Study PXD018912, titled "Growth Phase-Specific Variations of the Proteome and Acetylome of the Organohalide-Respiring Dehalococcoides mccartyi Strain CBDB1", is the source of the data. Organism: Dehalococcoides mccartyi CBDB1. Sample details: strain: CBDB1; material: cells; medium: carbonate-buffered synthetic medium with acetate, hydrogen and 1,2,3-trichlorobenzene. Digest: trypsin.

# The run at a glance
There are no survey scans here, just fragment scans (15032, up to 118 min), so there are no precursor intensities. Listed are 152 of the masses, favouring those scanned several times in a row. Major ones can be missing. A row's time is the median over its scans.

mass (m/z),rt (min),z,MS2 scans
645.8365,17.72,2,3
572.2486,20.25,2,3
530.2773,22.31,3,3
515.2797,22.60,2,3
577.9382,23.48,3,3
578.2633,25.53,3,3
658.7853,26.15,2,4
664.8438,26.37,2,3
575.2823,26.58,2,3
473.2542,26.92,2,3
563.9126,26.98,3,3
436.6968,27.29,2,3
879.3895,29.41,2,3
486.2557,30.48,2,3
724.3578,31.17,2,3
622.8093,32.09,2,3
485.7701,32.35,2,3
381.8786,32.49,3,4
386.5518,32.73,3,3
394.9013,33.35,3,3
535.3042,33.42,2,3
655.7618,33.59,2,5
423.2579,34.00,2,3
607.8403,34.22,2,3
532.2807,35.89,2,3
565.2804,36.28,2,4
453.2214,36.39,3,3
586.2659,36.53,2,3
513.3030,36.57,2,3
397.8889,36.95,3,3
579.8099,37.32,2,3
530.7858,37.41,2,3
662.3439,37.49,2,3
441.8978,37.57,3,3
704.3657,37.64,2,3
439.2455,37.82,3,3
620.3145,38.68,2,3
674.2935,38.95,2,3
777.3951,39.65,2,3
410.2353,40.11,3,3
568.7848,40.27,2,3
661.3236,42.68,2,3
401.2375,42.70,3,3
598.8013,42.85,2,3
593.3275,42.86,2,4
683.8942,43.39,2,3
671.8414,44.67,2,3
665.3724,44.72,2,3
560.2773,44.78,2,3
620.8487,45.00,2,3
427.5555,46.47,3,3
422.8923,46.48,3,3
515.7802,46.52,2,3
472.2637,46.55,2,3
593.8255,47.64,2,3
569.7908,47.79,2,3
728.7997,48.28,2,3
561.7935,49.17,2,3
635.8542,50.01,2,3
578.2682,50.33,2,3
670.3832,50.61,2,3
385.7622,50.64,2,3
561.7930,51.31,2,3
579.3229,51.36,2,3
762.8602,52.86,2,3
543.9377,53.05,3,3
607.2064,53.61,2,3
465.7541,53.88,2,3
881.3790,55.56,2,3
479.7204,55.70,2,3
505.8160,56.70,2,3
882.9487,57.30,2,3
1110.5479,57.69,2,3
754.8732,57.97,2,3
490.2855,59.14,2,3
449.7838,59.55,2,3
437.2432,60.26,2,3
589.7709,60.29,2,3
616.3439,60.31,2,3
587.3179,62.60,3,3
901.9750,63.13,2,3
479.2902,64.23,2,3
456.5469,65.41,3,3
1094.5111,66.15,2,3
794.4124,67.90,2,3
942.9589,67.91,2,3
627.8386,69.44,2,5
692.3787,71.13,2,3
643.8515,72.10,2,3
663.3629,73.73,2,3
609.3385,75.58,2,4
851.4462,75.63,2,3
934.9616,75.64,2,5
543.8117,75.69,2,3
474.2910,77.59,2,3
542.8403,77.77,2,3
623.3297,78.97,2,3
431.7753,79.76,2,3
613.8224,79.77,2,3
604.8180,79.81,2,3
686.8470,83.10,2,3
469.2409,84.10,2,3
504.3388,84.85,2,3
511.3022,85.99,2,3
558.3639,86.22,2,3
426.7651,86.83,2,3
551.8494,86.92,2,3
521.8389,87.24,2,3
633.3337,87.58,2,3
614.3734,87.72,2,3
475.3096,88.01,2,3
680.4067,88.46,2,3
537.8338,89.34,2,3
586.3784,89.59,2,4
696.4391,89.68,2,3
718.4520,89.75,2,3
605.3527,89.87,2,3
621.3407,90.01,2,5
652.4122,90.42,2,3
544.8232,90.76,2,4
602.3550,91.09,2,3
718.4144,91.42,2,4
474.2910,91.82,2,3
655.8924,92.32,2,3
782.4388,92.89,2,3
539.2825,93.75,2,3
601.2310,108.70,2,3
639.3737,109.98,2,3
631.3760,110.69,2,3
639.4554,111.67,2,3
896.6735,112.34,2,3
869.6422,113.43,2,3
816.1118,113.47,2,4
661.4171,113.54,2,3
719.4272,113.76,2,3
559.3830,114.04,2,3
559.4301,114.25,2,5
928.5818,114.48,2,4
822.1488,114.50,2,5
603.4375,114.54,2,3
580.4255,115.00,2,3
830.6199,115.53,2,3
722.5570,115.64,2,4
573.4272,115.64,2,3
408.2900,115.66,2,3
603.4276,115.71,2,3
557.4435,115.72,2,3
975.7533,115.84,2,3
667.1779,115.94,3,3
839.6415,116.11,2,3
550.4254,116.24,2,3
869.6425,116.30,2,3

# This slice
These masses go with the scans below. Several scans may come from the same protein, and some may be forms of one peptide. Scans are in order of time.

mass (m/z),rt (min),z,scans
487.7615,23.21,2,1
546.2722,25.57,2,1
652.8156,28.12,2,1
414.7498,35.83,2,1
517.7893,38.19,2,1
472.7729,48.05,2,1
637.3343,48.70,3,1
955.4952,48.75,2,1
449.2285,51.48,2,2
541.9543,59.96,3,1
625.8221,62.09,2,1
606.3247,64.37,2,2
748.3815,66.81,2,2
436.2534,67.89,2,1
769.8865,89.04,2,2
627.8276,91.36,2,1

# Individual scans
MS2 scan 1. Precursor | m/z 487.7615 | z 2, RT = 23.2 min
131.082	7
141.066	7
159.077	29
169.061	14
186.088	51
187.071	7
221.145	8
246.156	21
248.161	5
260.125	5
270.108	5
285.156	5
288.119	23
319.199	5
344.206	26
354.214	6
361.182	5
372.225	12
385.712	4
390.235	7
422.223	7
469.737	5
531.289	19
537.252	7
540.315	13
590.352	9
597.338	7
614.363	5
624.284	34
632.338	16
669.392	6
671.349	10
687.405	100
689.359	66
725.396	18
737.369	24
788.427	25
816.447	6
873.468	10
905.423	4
Possible peptides:
1) TGEPSLAATK (confidence 0.99)
Assigned peaks:
131.082	7	a2
141.066	7	b2-H2O
159.077	29	b2
169.061	14	int. GE-H2O
186.088	51	?
187.071	7	int. GE
221.145	8	?
246.156	21	?
248.161	5	y2
260.125	5	a3
270.108	5	b3-H2O
285.156	5	?
288.119	23	b3
319.199	5	y3
344.206	26	y7^2
354.214	6	?
361.182	5	?
372.225	12	y4-H2O
385.712	4	?
390.235	7	y4
422.223	7	?
469.737	5	?
531.289	19	?
537.252	7	?
540.315	13	?
590.352	9	y6
597.338	7	?
614.363	5	?
624.284	34	?
632.338	16	?
669.392	6	y7-H2O
671.349	10	?
687.405	100	y7
689.359	66	?
725.396	18	?
737.369	24	?
788.427	25	?
816.447	6	y8
873.468	10	y9
905.423	4	?

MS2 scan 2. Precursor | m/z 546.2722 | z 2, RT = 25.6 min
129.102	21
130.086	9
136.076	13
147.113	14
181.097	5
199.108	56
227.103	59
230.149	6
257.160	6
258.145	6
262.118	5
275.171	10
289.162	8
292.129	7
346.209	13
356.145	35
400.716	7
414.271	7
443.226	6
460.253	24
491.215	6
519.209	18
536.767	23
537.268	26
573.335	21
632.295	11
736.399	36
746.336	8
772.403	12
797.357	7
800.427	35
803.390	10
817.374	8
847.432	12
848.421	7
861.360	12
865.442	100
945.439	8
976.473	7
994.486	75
Possible peptides:
1) PEEYLNAQK (confidence 0.99)
Assigned peaks:
129.102	21	y1-H2O
130.086	9	y1-NH3
136.076	13	immonium Y
147.113	14	y1
181.097	5	?
199.108	56	a2
227.103	59	b2
230.149	6	?
257.160	6	y2-H2O
258.145	6	y2-NH3
262.118	5	?
275.171	10	y2
289.162	8	?
292.129	7	?
346.209	13	y3
356.145	35	b3
400.716	7	?
414.271	7	?
443.226	6	y4-NH3
460.253	24	y4
491.215	6	a4
519.209	18	b4
536.767	23	?
537.268	26	precursor-H2O^2
573.335	21	y5
632.295	11	b5
736.399	36	y6
746.336	8	b6
772.403	12	?
797.357	7	?
800.427	35	?
803.390	10	?
817.374	8	b7
847.432	12	y7-H2O
848.421	7	y7-NH3
861.360	12	?
865.442	100	y7
945.439	8	b8
976.473	7	y8-H2O
994.486	75	y8

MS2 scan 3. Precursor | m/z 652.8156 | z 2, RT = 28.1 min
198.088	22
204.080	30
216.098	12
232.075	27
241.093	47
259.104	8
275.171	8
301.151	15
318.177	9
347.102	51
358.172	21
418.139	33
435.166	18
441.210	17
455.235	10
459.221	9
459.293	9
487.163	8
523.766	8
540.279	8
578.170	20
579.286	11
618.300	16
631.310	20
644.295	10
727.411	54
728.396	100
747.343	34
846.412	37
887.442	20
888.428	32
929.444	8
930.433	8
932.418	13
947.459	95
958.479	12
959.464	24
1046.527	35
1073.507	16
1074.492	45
Possible peptides:
1) [Carbamyl]-SQVTVEYHNGK (confidence 0.90)
Assigned peaks:
198.088	22	?
204.080	30	?
216.098	12	?
232.075	27	?
241.093	47	b2-H2O
259.104	8	b2
275.171	8	?
301.151	15	y3-NH3
318.177	9	y3
347.102	51	?
358.172	21	b3
418.139	33	?
435.166	18	?
441.210	17	b4-H2O
455.235	10	y4
459.221	9	b4
459.293	9	?
487.163	8	?
523.766	8	y9^2
540.279	8	b5-H2O
578.170	20	?
579.286	11	y10-NH3^2
618.300	16	y5
631.310	20	?
644.295	10	?
727.411	54	?
728.396	100	?
747.343	34	y6
846.412	37	y7
887.442	20	?
888.428	32	?
929.444	8	y8-H2O
930.433	8	y8-NH3
932.418	13	?
947.459	95	y8
958.479	12	?
959.464	24	?
1046.527	35	y9
1073.507	16	?
1074.492	45	?

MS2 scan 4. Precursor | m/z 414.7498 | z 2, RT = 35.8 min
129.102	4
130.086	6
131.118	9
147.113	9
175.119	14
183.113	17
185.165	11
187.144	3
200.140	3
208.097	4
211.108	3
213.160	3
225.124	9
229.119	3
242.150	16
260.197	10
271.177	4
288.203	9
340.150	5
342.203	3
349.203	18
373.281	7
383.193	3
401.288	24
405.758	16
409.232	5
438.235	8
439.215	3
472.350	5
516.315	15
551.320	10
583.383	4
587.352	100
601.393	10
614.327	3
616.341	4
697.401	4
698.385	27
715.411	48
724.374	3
Possible peptides:
1) IQADIIR (confidence 0.99)
Assigned peaks:
129.102	4	?
130.086	6	?
131.118	9	?
147.113	9	?
175.119	14	y1
183.113	17	?
185.165	11	?
187.144	3	?
200.140	3	?
208.097	4	?
211.108	3	?
213.160	3	?
225.124	9	b2-NH3
229.119	3	int. DI
242.150	16	b2
260.197	10	?
271.177	4	y2-NH3
288.203	9	y2
340.150	5	?
342.203	3	int. DII
349.203	18	y6-H2O^2
373.281	7	?
383.193	3	?
401.288	24	y3
405.758	16	?
409.232	5	?
438.235	8	?
439.215	3	?
472.350	5	?
516.315	15	y4
551.320	10	?
583.383	4	?
587.352	100	y5
601.393	10	?
614.327	3	?
616.341	4	?
697.401	4	y6-H2O
698.385	27	y6-NH3
715.411	48	y6
724.374	3	?

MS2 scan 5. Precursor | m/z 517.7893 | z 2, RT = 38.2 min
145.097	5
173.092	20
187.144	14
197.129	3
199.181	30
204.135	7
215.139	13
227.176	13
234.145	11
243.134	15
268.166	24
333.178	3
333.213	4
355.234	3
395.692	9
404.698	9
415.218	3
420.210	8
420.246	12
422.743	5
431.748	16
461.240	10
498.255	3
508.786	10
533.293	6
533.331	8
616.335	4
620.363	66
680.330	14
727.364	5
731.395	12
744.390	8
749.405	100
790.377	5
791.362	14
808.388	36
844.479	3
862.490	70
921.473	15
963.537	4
Possible peptides:
1) ATIESLSVSK (confidence 0.99)
Assigned peaks:
145.097	5	a2
173.092	20	b2
187.144	14	int. TI-CO
197.129	3	int. TI-H2O
199.181	30	?
204.135	7	?
215.139	13	int. TI
227.176	13	?
234.145	11	y2
243.134	15	int. IE
268.166	24	b3-H2O
333.178	3	?
333.213	4	y3
355.234	3	?
395.692	9	?
404.698	9	?
415.218	3	b4
420.210	8	?
420.246	12	y4
422.743	5	y8-H2O^2
431.748	16	y8^2
461.240	10	?
498.255	3	?
508.786	10	precursor-H2O^2
533.293	6	?
533.331	8	y5
616.335	4	?
620.363	66	y6
680.330	14	?
727.364	5	?
731.395	12	y7-H2O
744.390	8	?
749.405	100	y7
790.377	5	?
791.362	14	?
808.388	36	?
844.479	3	y8-H2O
862.490	70	y8
921.473	15	?
963.537	4	y9
Probably mixed in: ILQM[Oxidation]LSEGK (2+), giving y2 204.135, b2 227.176, y3 333.178, b3 355.234, y4 420.210, y5 533.293, y6 680.330, y7 808.388, y8 921.473

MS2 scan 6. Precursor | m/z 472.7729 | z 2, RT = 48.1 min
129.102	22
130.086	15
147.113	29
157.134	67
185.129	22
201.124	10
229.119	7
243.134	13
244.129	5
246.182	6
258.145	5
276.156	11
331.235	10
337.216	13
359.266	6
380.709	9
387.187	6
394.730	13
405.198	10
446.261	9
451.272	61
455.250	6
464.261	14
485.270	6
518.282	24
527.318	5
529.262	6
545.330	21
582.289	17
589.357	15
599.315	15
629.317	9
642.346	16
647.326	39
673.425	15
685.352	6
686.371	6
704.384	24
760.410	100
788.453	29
Possible peptides:
1) [Carbamyl]-LDKVDAIK (confidence 0.90)
Assigned peaks:
129.102	22	a1
130.086	15	y1-NH3
147.113	29	y1
157.134	67	?
185.129	22	?
201.124	10	?
229.119	7	?
243.134	13	?
244.129	5	a2
246.182	6	?
258.145	5	?
276.156	11	?
331.235	10	y3
337.216	13	y6^2
359.266	6	?
380.709	9	?
387.187	6	?
394.730	13	y7^2
405.198	10	?
446.261	9	y4
451.272	61	?
455.250	6	?
464.261	14	precursor-NH3^2
485.270	6	?
518.282	24	?
527.318	5	y5-H2O
529.262	6	?
545.330	21	y5
582.289	17	?
589.357	15	?
599.315	15	?
629.317	9	?
642.346	16	?
647.326	39	?
673.425	15	y6
685.352	6	b6
686.371	6	?
704.384	24	?
760.410	100	?
788.453	29	y7
Probably mixed in: ALLEIEEK (2+), giving b2 185.129, y2 276.156, y3 405.198, y4 518.282, y5 647.326, y6 760.410

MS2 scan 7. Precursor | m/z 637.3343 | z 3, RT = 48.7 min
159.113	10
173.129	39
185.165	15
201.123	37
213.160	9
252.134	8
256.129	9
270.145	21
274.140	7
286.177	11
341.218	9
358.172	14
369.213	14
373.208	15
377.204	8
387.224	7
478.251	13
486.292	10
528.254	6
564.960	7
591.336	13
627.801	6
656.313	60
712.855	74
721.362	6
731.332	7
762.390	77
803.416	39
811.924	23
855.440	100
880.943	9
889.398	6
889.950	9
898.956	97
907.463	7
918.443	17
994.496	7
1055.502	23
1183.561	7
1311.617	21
Possible peptides:
1) ISSVVIGAQHDPDITTEK (confidence 0.99)
Assigned peaks:
159.113	10	?
173.129	39	a2
185.165	15	int. VI-CO
201.123	37	b2
213.160	9	int. VI
252.134	8	?
256.129	9	int. SSV-H2O
270.145	21	b3-H2O
274.140	7	int. SSV
286.177	11	int. SVV
341.218	9	int. VIGA
358.172	14	?
369.213	14	b4-H2O
373.208	15	int. SSVV
377.204	8	y3
387.224	7	b4
478.251	13	y4
486.292	10	b5
528.254	6	y9^2
564.960	7	?
591.336	13	y5
627.801	6	y11^2
656.313	60	y12^2
712.855	74	y13^2
721.362	6	?
731.332	7	?
762.390	77	y14^2
803.416	39	y7
811.924	23	y15^2
855.440	100	y16^2
880.943	9	?
889.398	6	?
889.950	9	y17-H2O^2
898.956	97	y17^2
907.463	7	?
918.443	17	y8
994.496	7	?
1055.502	23	y9
1183.561	7	y10
1311.617	21	y12

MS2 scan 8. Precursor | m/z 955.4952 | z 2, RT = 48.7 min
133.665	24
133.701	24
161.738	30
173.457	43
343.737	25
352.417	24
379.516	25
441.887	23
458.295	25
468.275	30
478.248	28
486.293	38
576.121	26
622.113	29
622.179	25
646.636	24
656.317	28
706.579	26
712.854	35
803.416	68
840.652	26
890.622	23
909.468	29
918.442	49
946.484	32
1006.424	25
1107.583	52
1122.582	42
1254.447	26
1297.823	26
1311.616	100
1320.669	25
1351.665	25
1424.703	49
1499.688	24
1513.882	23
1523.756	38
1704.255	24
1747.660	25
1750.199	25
The same neutral mass as scan 7, at another charge and at about the same time. Recurring here: scan 7's b5, y4, y7, y8, y12, y12^2 and y13^2.
Possible peptides:
1) ISSVVIGAQHDPDITTEK (confidence 0.90)
Assigned peaks:
133.665	24	?
133.701	24	?
161.738	30	?
173.457	43	?
343.737	25	?
352.417	24	?
379.516	25	?
441.887	23	?
458.295	25	a5
468.275	30	?
478.248	28	y4
486.293	38	b5
576.121	26	?
622.113	29	?
622.179	25	?
646.636	24	?
656.317	28	y12^2
706.579	26	?
712.854	35	y13^2
803.416	68	y7
840.652	26	?
890.622	23	?
909.468	29	?
918.442	49	y8
946.484	32	precursor-H2O^2
1006.424	25	?
1107.583	52	b11
1122.582	42	?
1254.447	26	?
1297.823	26	?
1311.616	100	y12
1320.669	25	?
1351.665	25	?
1424.703	49	y13
1499.688	24	?
1513.882	23	?
1523.756	38	y14
1704.255	24	?
1747.660	25	?
1750.199	25	?

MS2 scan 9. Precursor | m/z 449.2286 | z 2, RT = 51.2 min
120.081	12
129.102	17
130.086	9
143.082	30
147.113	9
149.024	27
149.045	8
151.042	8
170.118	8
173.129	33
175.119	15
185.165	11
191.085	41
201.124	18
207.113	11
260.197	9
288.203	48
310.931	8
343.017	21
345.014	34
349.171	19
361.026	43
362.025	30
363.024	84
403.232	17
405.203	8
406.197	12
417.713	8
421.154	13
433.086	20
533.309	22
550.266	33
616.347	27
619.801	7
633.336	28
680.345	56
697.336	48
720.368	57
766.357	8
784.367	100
Possible peptides:
1) ISFM[Oxidation]DIR (confidence 0.99)
Assigned peaks:
120.081	12	immonium F
129.102	17	?
130.086	9	?
143.082	30	?
147.113	9	?
149.024	27	?
149.045	8	?
151.042	8	?
170.118	8	?
173.129	33	a2
175.119	15	y1
185.165	11	?
191.085	41	?
201.124	18	b2
207.113	11	?
260.197	9	?
288.203	48	y2
310.931	8	?
343.017	21	?
345.014	34	?
349.171	19	y5^2
361.026	43	?
362.025	30	?
363.024	84	?
403.232	17	y3
405.203	8	?
406.197	12	?
417.713	8	?
421.154	13	?
433.086	20	?
533.309	22	?
550.266	33	y4
616.347	27	?
619.801	7	?
633.336	28	y5-CH4SO
680.345	56	?
697.336	48	y5
720.368	57	y6-CH4SO
766.357	8	y6-H2O
784.367	100	y6

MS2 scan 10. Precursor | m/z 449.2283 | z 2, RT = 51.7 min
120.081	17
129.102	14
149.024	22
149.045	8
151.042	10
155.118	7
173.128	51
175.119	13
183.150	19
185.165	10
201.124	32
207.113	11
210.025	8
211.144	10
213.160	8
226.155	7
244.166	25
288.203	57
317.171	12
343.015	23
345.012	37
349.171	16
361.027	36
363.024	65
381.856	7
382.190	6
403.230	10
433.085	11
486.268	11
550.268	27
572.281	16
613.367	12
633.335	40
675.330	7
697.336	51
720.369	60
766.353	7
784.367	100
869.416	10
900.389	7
The same precursor as scan 9. Shared peaks include that scan's b2, y1, y2, y3, y4, y5, y5^2 and y6.
Possible peptides:
1) ISFM[Oxidation]DIR (confidence 0.99)
Assigned peaks:
120.081	17	immonium F
129.102	14	?
149.024	22	?
149.045	8	?
151.042	10	?
155.118	7	?
173.128	51	a2
175.119	13	y1
183.150	19	?
185.165	10	?
201.124	32	b2
207.113	11	?
210.025	8	?
211.144	10	?
213.160	8	?
226.155	7	?
244.166	25	?
288.203	57	y2
317.171	12	y5-CH4SO^2
343.015	23	?
345.012	37	?
349.171	16	y5^2
361.027	36	?
363.024	65	?
381.856	7	?
382.190	6	?
403.230	10	y3
433.085	11	?
486.268	11	y4-CH4SO
550.268	27	y4
572.281	16	?
613.367	12	?
633.335	40	y5-CH4SO
675.330	7	?
697.336	51	y5
720.369	60	y6-CH4SO
766.353	7	y6-H2O
784.367	100	y6
869.416	10	?
900.389	7	?

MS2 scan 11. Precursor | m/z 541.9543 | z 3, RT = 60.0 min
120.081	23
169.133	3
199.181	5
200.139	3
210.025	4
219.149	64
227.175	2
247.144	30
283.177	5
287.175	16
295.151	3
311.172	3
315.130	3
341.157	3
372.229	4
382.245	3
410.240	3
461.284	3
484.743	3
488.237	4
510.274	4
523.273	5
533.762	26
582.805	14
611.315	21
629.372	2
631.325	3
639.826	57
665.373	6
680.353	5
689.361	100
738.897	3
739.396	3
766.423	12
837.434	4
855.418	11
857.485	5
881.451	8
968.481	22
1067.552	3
Possible peptides:
1) FVVGGPVSDTGFTGRK (confidence 0.99)
Assigned peaks:
120.081	23	immonium F
169.133	3	?
199.181	5	?
200.139	3	?
210.025	4	?
219.149	64	a2
227.175	2	?
247.144	30	b2
283.177	5	?
287.175	16	?
295.151	3	?
311.172	3	int. VGGP
315.130	3	?
341.157	3	?
372.229	4	?
382.245	3	?
410.240	3	?
461.284	3	y4
484.743	3	y9^2
488.237	4	?
510.274	4	?
523.273	5	?
533.762	26	?
582.805	14	y11^2
611.315	21	y12^2
629.372	2	?
631.325	3	?
639.826	57	y13^2
665.373	6	y6
680.353	5	y14-H2O^2
689.361	100	y14^2
738.897	3	y15^2
739.396	3	y15^2 13C
766.423	12	y7
837.434	4	?
855.418	11	?
857.485	5	?
881.451	8	y8
968.481	22	y9
1067.552	3	y10

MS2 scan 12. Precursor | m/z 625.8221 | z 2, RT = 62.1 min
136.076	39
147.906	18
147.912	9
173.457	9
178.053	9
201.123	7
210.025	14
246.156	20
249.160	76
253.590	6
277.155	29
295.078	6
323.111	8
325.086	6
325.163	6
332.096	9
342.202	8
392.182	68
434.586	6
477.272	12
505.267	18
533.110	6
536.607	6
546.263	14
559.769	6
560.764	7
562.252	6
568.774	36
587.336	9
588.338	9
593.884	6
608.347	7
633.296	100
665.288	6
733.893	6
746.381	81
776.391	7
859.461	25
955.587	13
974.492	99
Possible peptides:
1) YLDLISNADAR (confidence 0.99)
Assigned peaks:
136.076	39	immonium Y
147.906	18	?
147.912	9	?
173.457	9	?
178.053	9	?
201.123	7	int. IS
210.025	14	?
246.156	20	y2
249.160	76	a2
253.590	6	?
277.155	29	b2
295.078	6	?
323.111	8	?
325.086	6	?
325.163	6	?
332.096	9	?
342.202	8	int. LDL
392.182	68	b3
434.586	6	?
477.272	12	a4
505.267	18	b4
533.110	6	?
536.607	6	?
546.263	14	y5
559.769	6	?
560.764	7	?
562.252	6	?
568.774	36	?
587.336	9	?
588.338	9	?
593.884	6	?
608.347	7	?
633.296	100	y6
665.288	6	?
733.893	6	?
746.381	81	y7
776.391	7	?
859.461	25	y8
955.587	13	?
974.492	99	y9

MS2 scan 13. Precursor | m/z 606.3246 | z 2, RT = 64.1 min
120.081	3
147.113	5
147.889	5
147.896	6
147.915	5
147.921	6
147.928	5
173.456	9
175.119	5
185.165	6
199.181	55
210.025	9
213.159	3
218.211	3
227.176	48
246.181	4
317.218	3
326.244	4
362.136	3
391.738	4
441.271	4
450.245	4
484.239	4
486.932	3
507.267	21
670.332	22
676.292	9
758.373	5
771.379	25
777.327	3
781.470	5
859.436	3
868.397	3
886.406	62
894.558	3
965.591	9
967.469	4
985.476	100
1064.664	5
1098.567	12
Possible peptides:
1) ILVDTYGGFAR (confidence 0.99)
Assigned peaks:
120.081	3	immonium F
147.113	5	?
147.889	5	?
147.896	6	?
147.915	5	?
147.921	6	?
147.928	5	?
173.456	9	?
175.119	5	y1
185.165	6	int. LV-CO
199.181	55	a2
210.025	9	?
213.159	3	int. LV
218.211	3	?
227.176	48	b2
246.181	4	?
317.218	3	?
326.244	4	b3
362.136	3	?
391.738	4	?
441.271	4	b4
450.245	4	y4
484.239	4	y9-H2O^2
486.932	3	?
507.267	21	y5
670.332	22	y6
676.292	9	?
758.373	5	?
771.379	25	y7
777.327	3	?
781.470	5	?
859.436	3	?
868.397	3	y8-H2O
886.406	62	y8
894.558	3	?
965.591	9	?
967.469	4	y9-H2O
985.476	100	y9
1064.664	5	?
1098.567	12	y10

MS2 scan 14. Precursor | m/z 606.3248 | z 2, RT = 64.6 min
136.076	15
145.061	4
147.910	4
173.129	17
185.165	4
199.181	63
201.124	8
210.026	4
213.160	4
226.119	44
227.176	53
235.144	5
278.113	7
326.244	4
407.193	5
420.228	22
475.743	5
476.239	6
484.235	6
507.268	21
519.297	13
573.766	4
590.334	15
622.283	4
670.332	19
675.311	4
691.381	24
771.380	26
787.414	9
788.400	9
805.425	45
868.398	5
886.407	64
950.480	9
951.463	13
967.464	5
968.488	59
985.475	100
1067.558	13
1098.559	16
Same precursor as scan 13. Recurring here: that scan's b2, b3, y5, y6, y7, y8, y9 and y10.
Possible peptides:
1) ILVDTYGGFAR (confidence 0.99)
Assigned peaks:
136.076	15	immonium Y
145.061	4	?
147.910	4	?
173.129	17	?
185.165	4	int. LV-CO
199.181	63	a2
201.124	8	?
210.026	4	?
213.160	4	int. LV
226.119	44	?
227.176	53	b2
235.144	5	?
278.113	7	int. YGG
326.244	4	b3
407.193	5	?
420.228	22	?
475.743	5	?
476.239	6	?
484.235	6	y9-H2O^2
507.268	21	y5
519.297	13	?
573.766	4	?
590.334	15	?
622.283	4	?
670.332	19	y6
675.311	4	?
691.381	24	?
771.380	26	y7
787.414	9	?
788.400	9	?
805.425	45	?
868.398	5	y8-H2O
886.407	64	y8
950.480	9	?
951.463	13	?
967.464	5	y9-H2O
968.488	59	?
985.475	100	y9
1067.558	13	?
1098.559	16	y10

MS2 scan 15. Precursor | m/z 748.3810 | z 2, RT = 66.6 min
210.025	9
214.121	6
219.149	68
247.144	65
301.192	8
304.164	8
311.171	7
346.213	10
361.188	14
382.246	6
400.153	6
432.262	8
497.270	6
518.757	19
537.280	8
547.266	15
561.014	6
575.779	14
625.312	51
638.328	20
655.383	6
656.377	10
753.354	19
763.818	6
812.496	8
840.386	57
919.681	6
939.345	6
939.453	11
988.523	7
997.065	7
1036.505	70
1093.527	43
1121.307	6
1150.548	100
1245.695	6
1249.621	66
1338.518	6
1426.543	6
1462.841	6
Compared with scan 11, the neutral mass is about 128.09 Da lighter. Shared peaks include scan 11's b2. Moved by the same mass: scan 11's y6 to 537.280 (y5 here), y7 to 638.328 (y6 here), y8 to 753.354 (y7 here), y9 to 840.386 (y8 here), y10 to 939.453 (y9 here).
Possible peptides:
1) FVVGGPVSDTGFTGR (confidence 0.99)
Assigned peaks:
210.025	9	?
214.121	6	int. VGG
219.149	68	a2
247.144	65	b2
301.192	8	?
304.164	8	?
311.171	7	int. VGGP
346.213	10	b3
361.188	14	?
382.246	6	?
400.153	6	?
432.262	8	?
497.270	6	?
518.757	19	y10^2
537.280	8	y5
547.266	15	y11^2
561.014	6	?
575.779	14	y12^2
625.312	51	y13^2
638.328	20	y6
655.383	6	?
656.377	10	b7
753.354	19	y7
763.818	6	?
812.496	8	?
840.386	57	y8
919.681	6	?
939.345	6	?
939.453	11	y9
988.523	7	?
997.065	7	?
1036.505	70	y10
1093.527	43	y11
1121.307	6	?
1150.548	100	y12
1245.695	6	?
1249.621	66	y13
1338.518	6	?
1426.543	6	?
1462.841	6	?

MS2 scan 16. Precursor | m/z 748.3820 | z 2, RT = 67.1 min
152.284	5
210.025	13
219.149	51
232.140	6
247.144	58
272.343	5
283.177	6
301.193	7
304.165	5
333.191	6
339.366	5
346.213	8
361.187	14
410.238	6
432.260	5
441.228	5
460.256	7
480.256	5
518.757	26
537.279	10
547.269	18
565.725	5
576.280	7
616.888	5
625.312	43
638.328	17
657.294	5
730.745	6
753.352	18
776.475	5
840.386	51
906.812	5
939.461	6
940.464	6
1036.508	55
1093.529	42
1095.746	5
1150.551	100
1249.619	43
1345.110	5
The same precursor as scan 15. Recurring here: scan 15's y9, y10, y10^2, y11, y11^2, y12, y13 and y13^2.
Possible peptides:
1) FVVGGPVSDTGFTGR (confidence 0.99)
Assigned peaks:
152.284	5	?
210.025	13	?
219.149	51	a2
232.140	6	y2
247.144	58	b2
272.343	5	?
283.177	6	?
301.193	7	?
304.165	5	?
333.191	6	y3
339.366	5	?
346.213	8	b3
361.187	14	?
410.238	6	?
432.260	5	a5
441.228	5	?
460.256	7	b5
480.256	5	y4
518.757	26	y10^2
537.279	10	y5
547.269	18	y11^2
565.725	5	?
576.280	7	?
616.888	5	?
625.312	43	y13^2
638.328	17	y6
657.294	5	?
730.745	6	?
753.352	18	y7
776.475	5	?
840.386	51	y8
906.812	5	?
939.461	6	y9
940.464	6	y9 13C
1036.508	55	y10
1093.529	42	y11
1095.746	5	?
1150.551	100	y12
1249.619	43	y13
1345.110	5	?

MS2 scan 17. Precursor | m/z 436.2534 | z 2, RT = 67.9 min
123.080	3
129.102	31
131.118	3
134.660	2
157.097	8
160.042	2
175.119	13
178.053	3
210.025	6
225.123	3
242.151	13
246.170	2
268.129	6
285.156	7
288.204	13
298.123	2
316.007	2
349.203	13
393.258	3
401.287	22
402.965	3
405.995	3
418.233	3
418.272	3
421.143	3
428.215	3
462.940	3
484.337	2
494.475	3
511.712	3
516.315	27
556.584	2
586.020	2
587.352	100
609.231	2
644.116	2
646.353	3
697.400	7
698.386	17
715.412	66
Relative to scan 4, this peptide measures about 43.01 Da heavier. Shared peaks include scan 4's y1, y2, y3, y4, y5 and y6. Moved by the same mass: scan 4's b2 to 285.156.
Possible peptides:
1) [Carbamyl]-IQADIIR (confidence 0.85)
Assigned peaks:
123.080	3	?
129.102	31	a1
131.118	3	?
134.660	2	?
157.097	8	b1
160.042	2	?
175.119	13	y1
178.053	3	?
210.025	6	?
225.123	3	?
242.151	13	?
246.170	2	?
268.129	6	b2-NH3
285.156	7	b2
288.204	13	y2
298.123	2	?
316.007	2	?
349.203	13	y6-H2O^2
393.258	3	?
401.287	22	y3
402.965	3	?
405.995	3	?
418.233	3	?
418.272	3	?
421.143	3	?
428.215	3	int. QADI
462.940	3	?
484.337	2	?
494.475	3	?
511.712	3	?
516.315	27	y4
556.584	2	?
586.020	2	?
587.352	100	y5
609.231	2	?
644.116	2	?
646.353	3	?
697.400	7	?
698.386	17	y6-NH3
715.412	66	y6

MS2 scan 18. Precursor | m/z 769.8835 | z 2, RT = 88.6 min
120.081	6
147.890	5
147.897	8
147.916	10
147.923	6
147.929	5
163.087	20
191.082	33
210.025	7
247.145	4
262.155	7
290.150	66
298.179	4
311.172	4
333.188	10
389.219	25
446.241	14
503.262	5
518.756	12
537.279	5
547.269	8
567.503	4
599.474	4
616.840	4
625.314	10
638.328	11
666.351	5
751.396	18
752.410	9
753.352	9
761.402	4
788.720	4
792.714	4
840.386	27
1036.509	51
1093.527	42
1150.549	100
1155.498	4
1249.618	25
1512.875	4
Against scan 16, this peptide measures about 43.00 Da heavier. Shared peaks include that scan's y8, y10, y10^2, y11, y11^2, y12, y13 and y13^2. Moved by the same mass: that scan's b2 to 290.150, b3 to 389.219, b5 to 503.262.
Possible peptides:
1) [Carbamyl]-FVVGGPVSDTGFTGR (confidence 0.85)
Assigned peaks:
120.081	6	immonium F
147.890	5	?
147.897	8	?
147.916	10	?
147.923	6	?
147.929	5	?
163.087	20	a1
191.082	33	b1
210.025	7	?
247.145	4	?
262.155	7	a2
290.150	66	b2
298.179	4	?
311.172	4	int. VGGP
333.188	10	y3
389.219	25	b3
446.241	14	b4
503.262	5	b5
518.756	12	y10^2
537.279	5	y5
547.269	8	y11^2
567.503	4	?
599.474	4	?
616.840	4	?
625.314	10	y13^2
638.328	11	y6
666.351	5	?
751.396	18	?
752.410	9	?
753.352	9	y7
761.402	4	?
788.720	4	?
792.714	4	?
840.386	27	y8
1036.509	51	y10
1093.527	42	y11
1150.549	100	y12
1155.498	4	?
1249.618	25	y13
1512.875	4	?

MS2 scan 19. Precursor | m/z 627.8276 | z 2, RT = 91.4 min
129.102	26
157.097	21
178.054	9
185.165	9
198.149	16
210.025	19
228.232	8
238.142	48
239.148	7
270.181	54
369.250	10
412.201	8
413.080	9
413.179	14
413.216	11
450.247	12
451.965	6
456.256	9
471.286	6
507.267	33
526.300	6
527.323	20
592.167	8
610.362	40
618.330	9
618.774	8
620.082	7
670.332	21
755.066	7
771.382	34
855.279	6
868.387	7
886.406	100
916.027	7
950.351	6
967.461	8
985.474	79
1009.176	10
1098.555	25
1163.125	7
Compared with scan 14, this peptide measures about 43.01 Da heavier. The peaks in common include scan 14's y5, y6, y7, y8, y9 and y10. Shifted by that mass: that scan's b2 to 270.181, b3 to 369.250.
Possible peptides:
1) [Carbamyl]-ILVDTYGGFAR (confidence 0.80)
Assigned peaks:
129.102	26	a1
157.097	21	b1
178.054	9	?
185.165	9	?
198.149	16	?
210.025	19	?
228.232	8	?
238.142	48	?
239.148	7	?
270.181	54	b2
369.250	10	b3
412.201	8	?
413.080	9	?
413.179	14	?
413.216	11	?
450.247	12	y4
451.965	6	?
456.256	9	?
471.286	6	?
507.267	33	y5
526.300	6	?
527.323	20	?
592.167	8	?
610.362	40	?
618.330	9	?
618.774	8	?
620.082	7	?
670.332	21	y6
755.066	7	?
771.382	34	y7
855.279	6	?
868.387	7	y8-H2O
886.406	100	y8
916.027	7	?
950.351	6	?
967.461	8	y9-H2O
985.474	79	y9
1009.176	10	?
1098.555	25	y10
1163.125	7	?

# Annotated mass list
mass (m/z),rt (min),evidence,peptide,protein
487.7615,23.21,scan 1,TGEPSLAATK,lysS
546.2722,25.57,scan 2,PEEYLNAQK,lysS
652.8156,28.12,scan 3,[Carbamyl]-SQVTVEYHNGK,metK
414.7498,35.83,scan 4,IQADIIR,metK
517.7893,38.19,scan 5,ATIESLSVSK,metK
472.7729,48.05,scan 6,[Carbamyl]-LDKVDAIK,metK
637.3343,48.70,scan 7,ISSVVIGAQHDPDITTEK,metK
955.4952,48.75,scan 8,ISSVVIGAQHDPDITTEK,metK
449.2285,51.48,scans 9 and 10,ISFM[Oxidation]DIR,lysS
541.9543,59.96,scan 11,FVVGGPVSDTGFTGRK,metK
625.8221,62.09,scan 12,YLDLISNADAR,lysS
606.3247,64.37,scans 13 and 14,ILVDTYGGFAR,metK
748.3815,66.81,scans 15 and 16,FVVGGPVSDTGFTGR,metK
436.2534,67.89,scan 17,[Carbamyl]-IQADIIR,metK
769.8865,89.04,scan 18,[Carbamyl]-FVVGGPVSDTGFTGR,metK
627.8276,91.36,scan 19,[Carbamyl]-ILVDTYGGFAR (uncertain),"metK, if the peptide is right"

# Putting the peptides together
- Scans 1, 2, 9, 10 and 12: 4 peptides of Lysine--tRNA ligase (lysS, Q3ZWX9). These scans cover residues 2-10, 71-77, 120-129 and 158-168 of its 498 residues.
- Scans 3, 4, 5, 6, 7, 8, 11, 13, 14, 15, 16, 17 and 18: 8 peptides of S-adenosylmethionine synthase (metK, Q3ZZN7). These scans cover residues 183-193, 197-221, 247-273 and 389-406 of its 406 residues. Scan 19 may belong here too.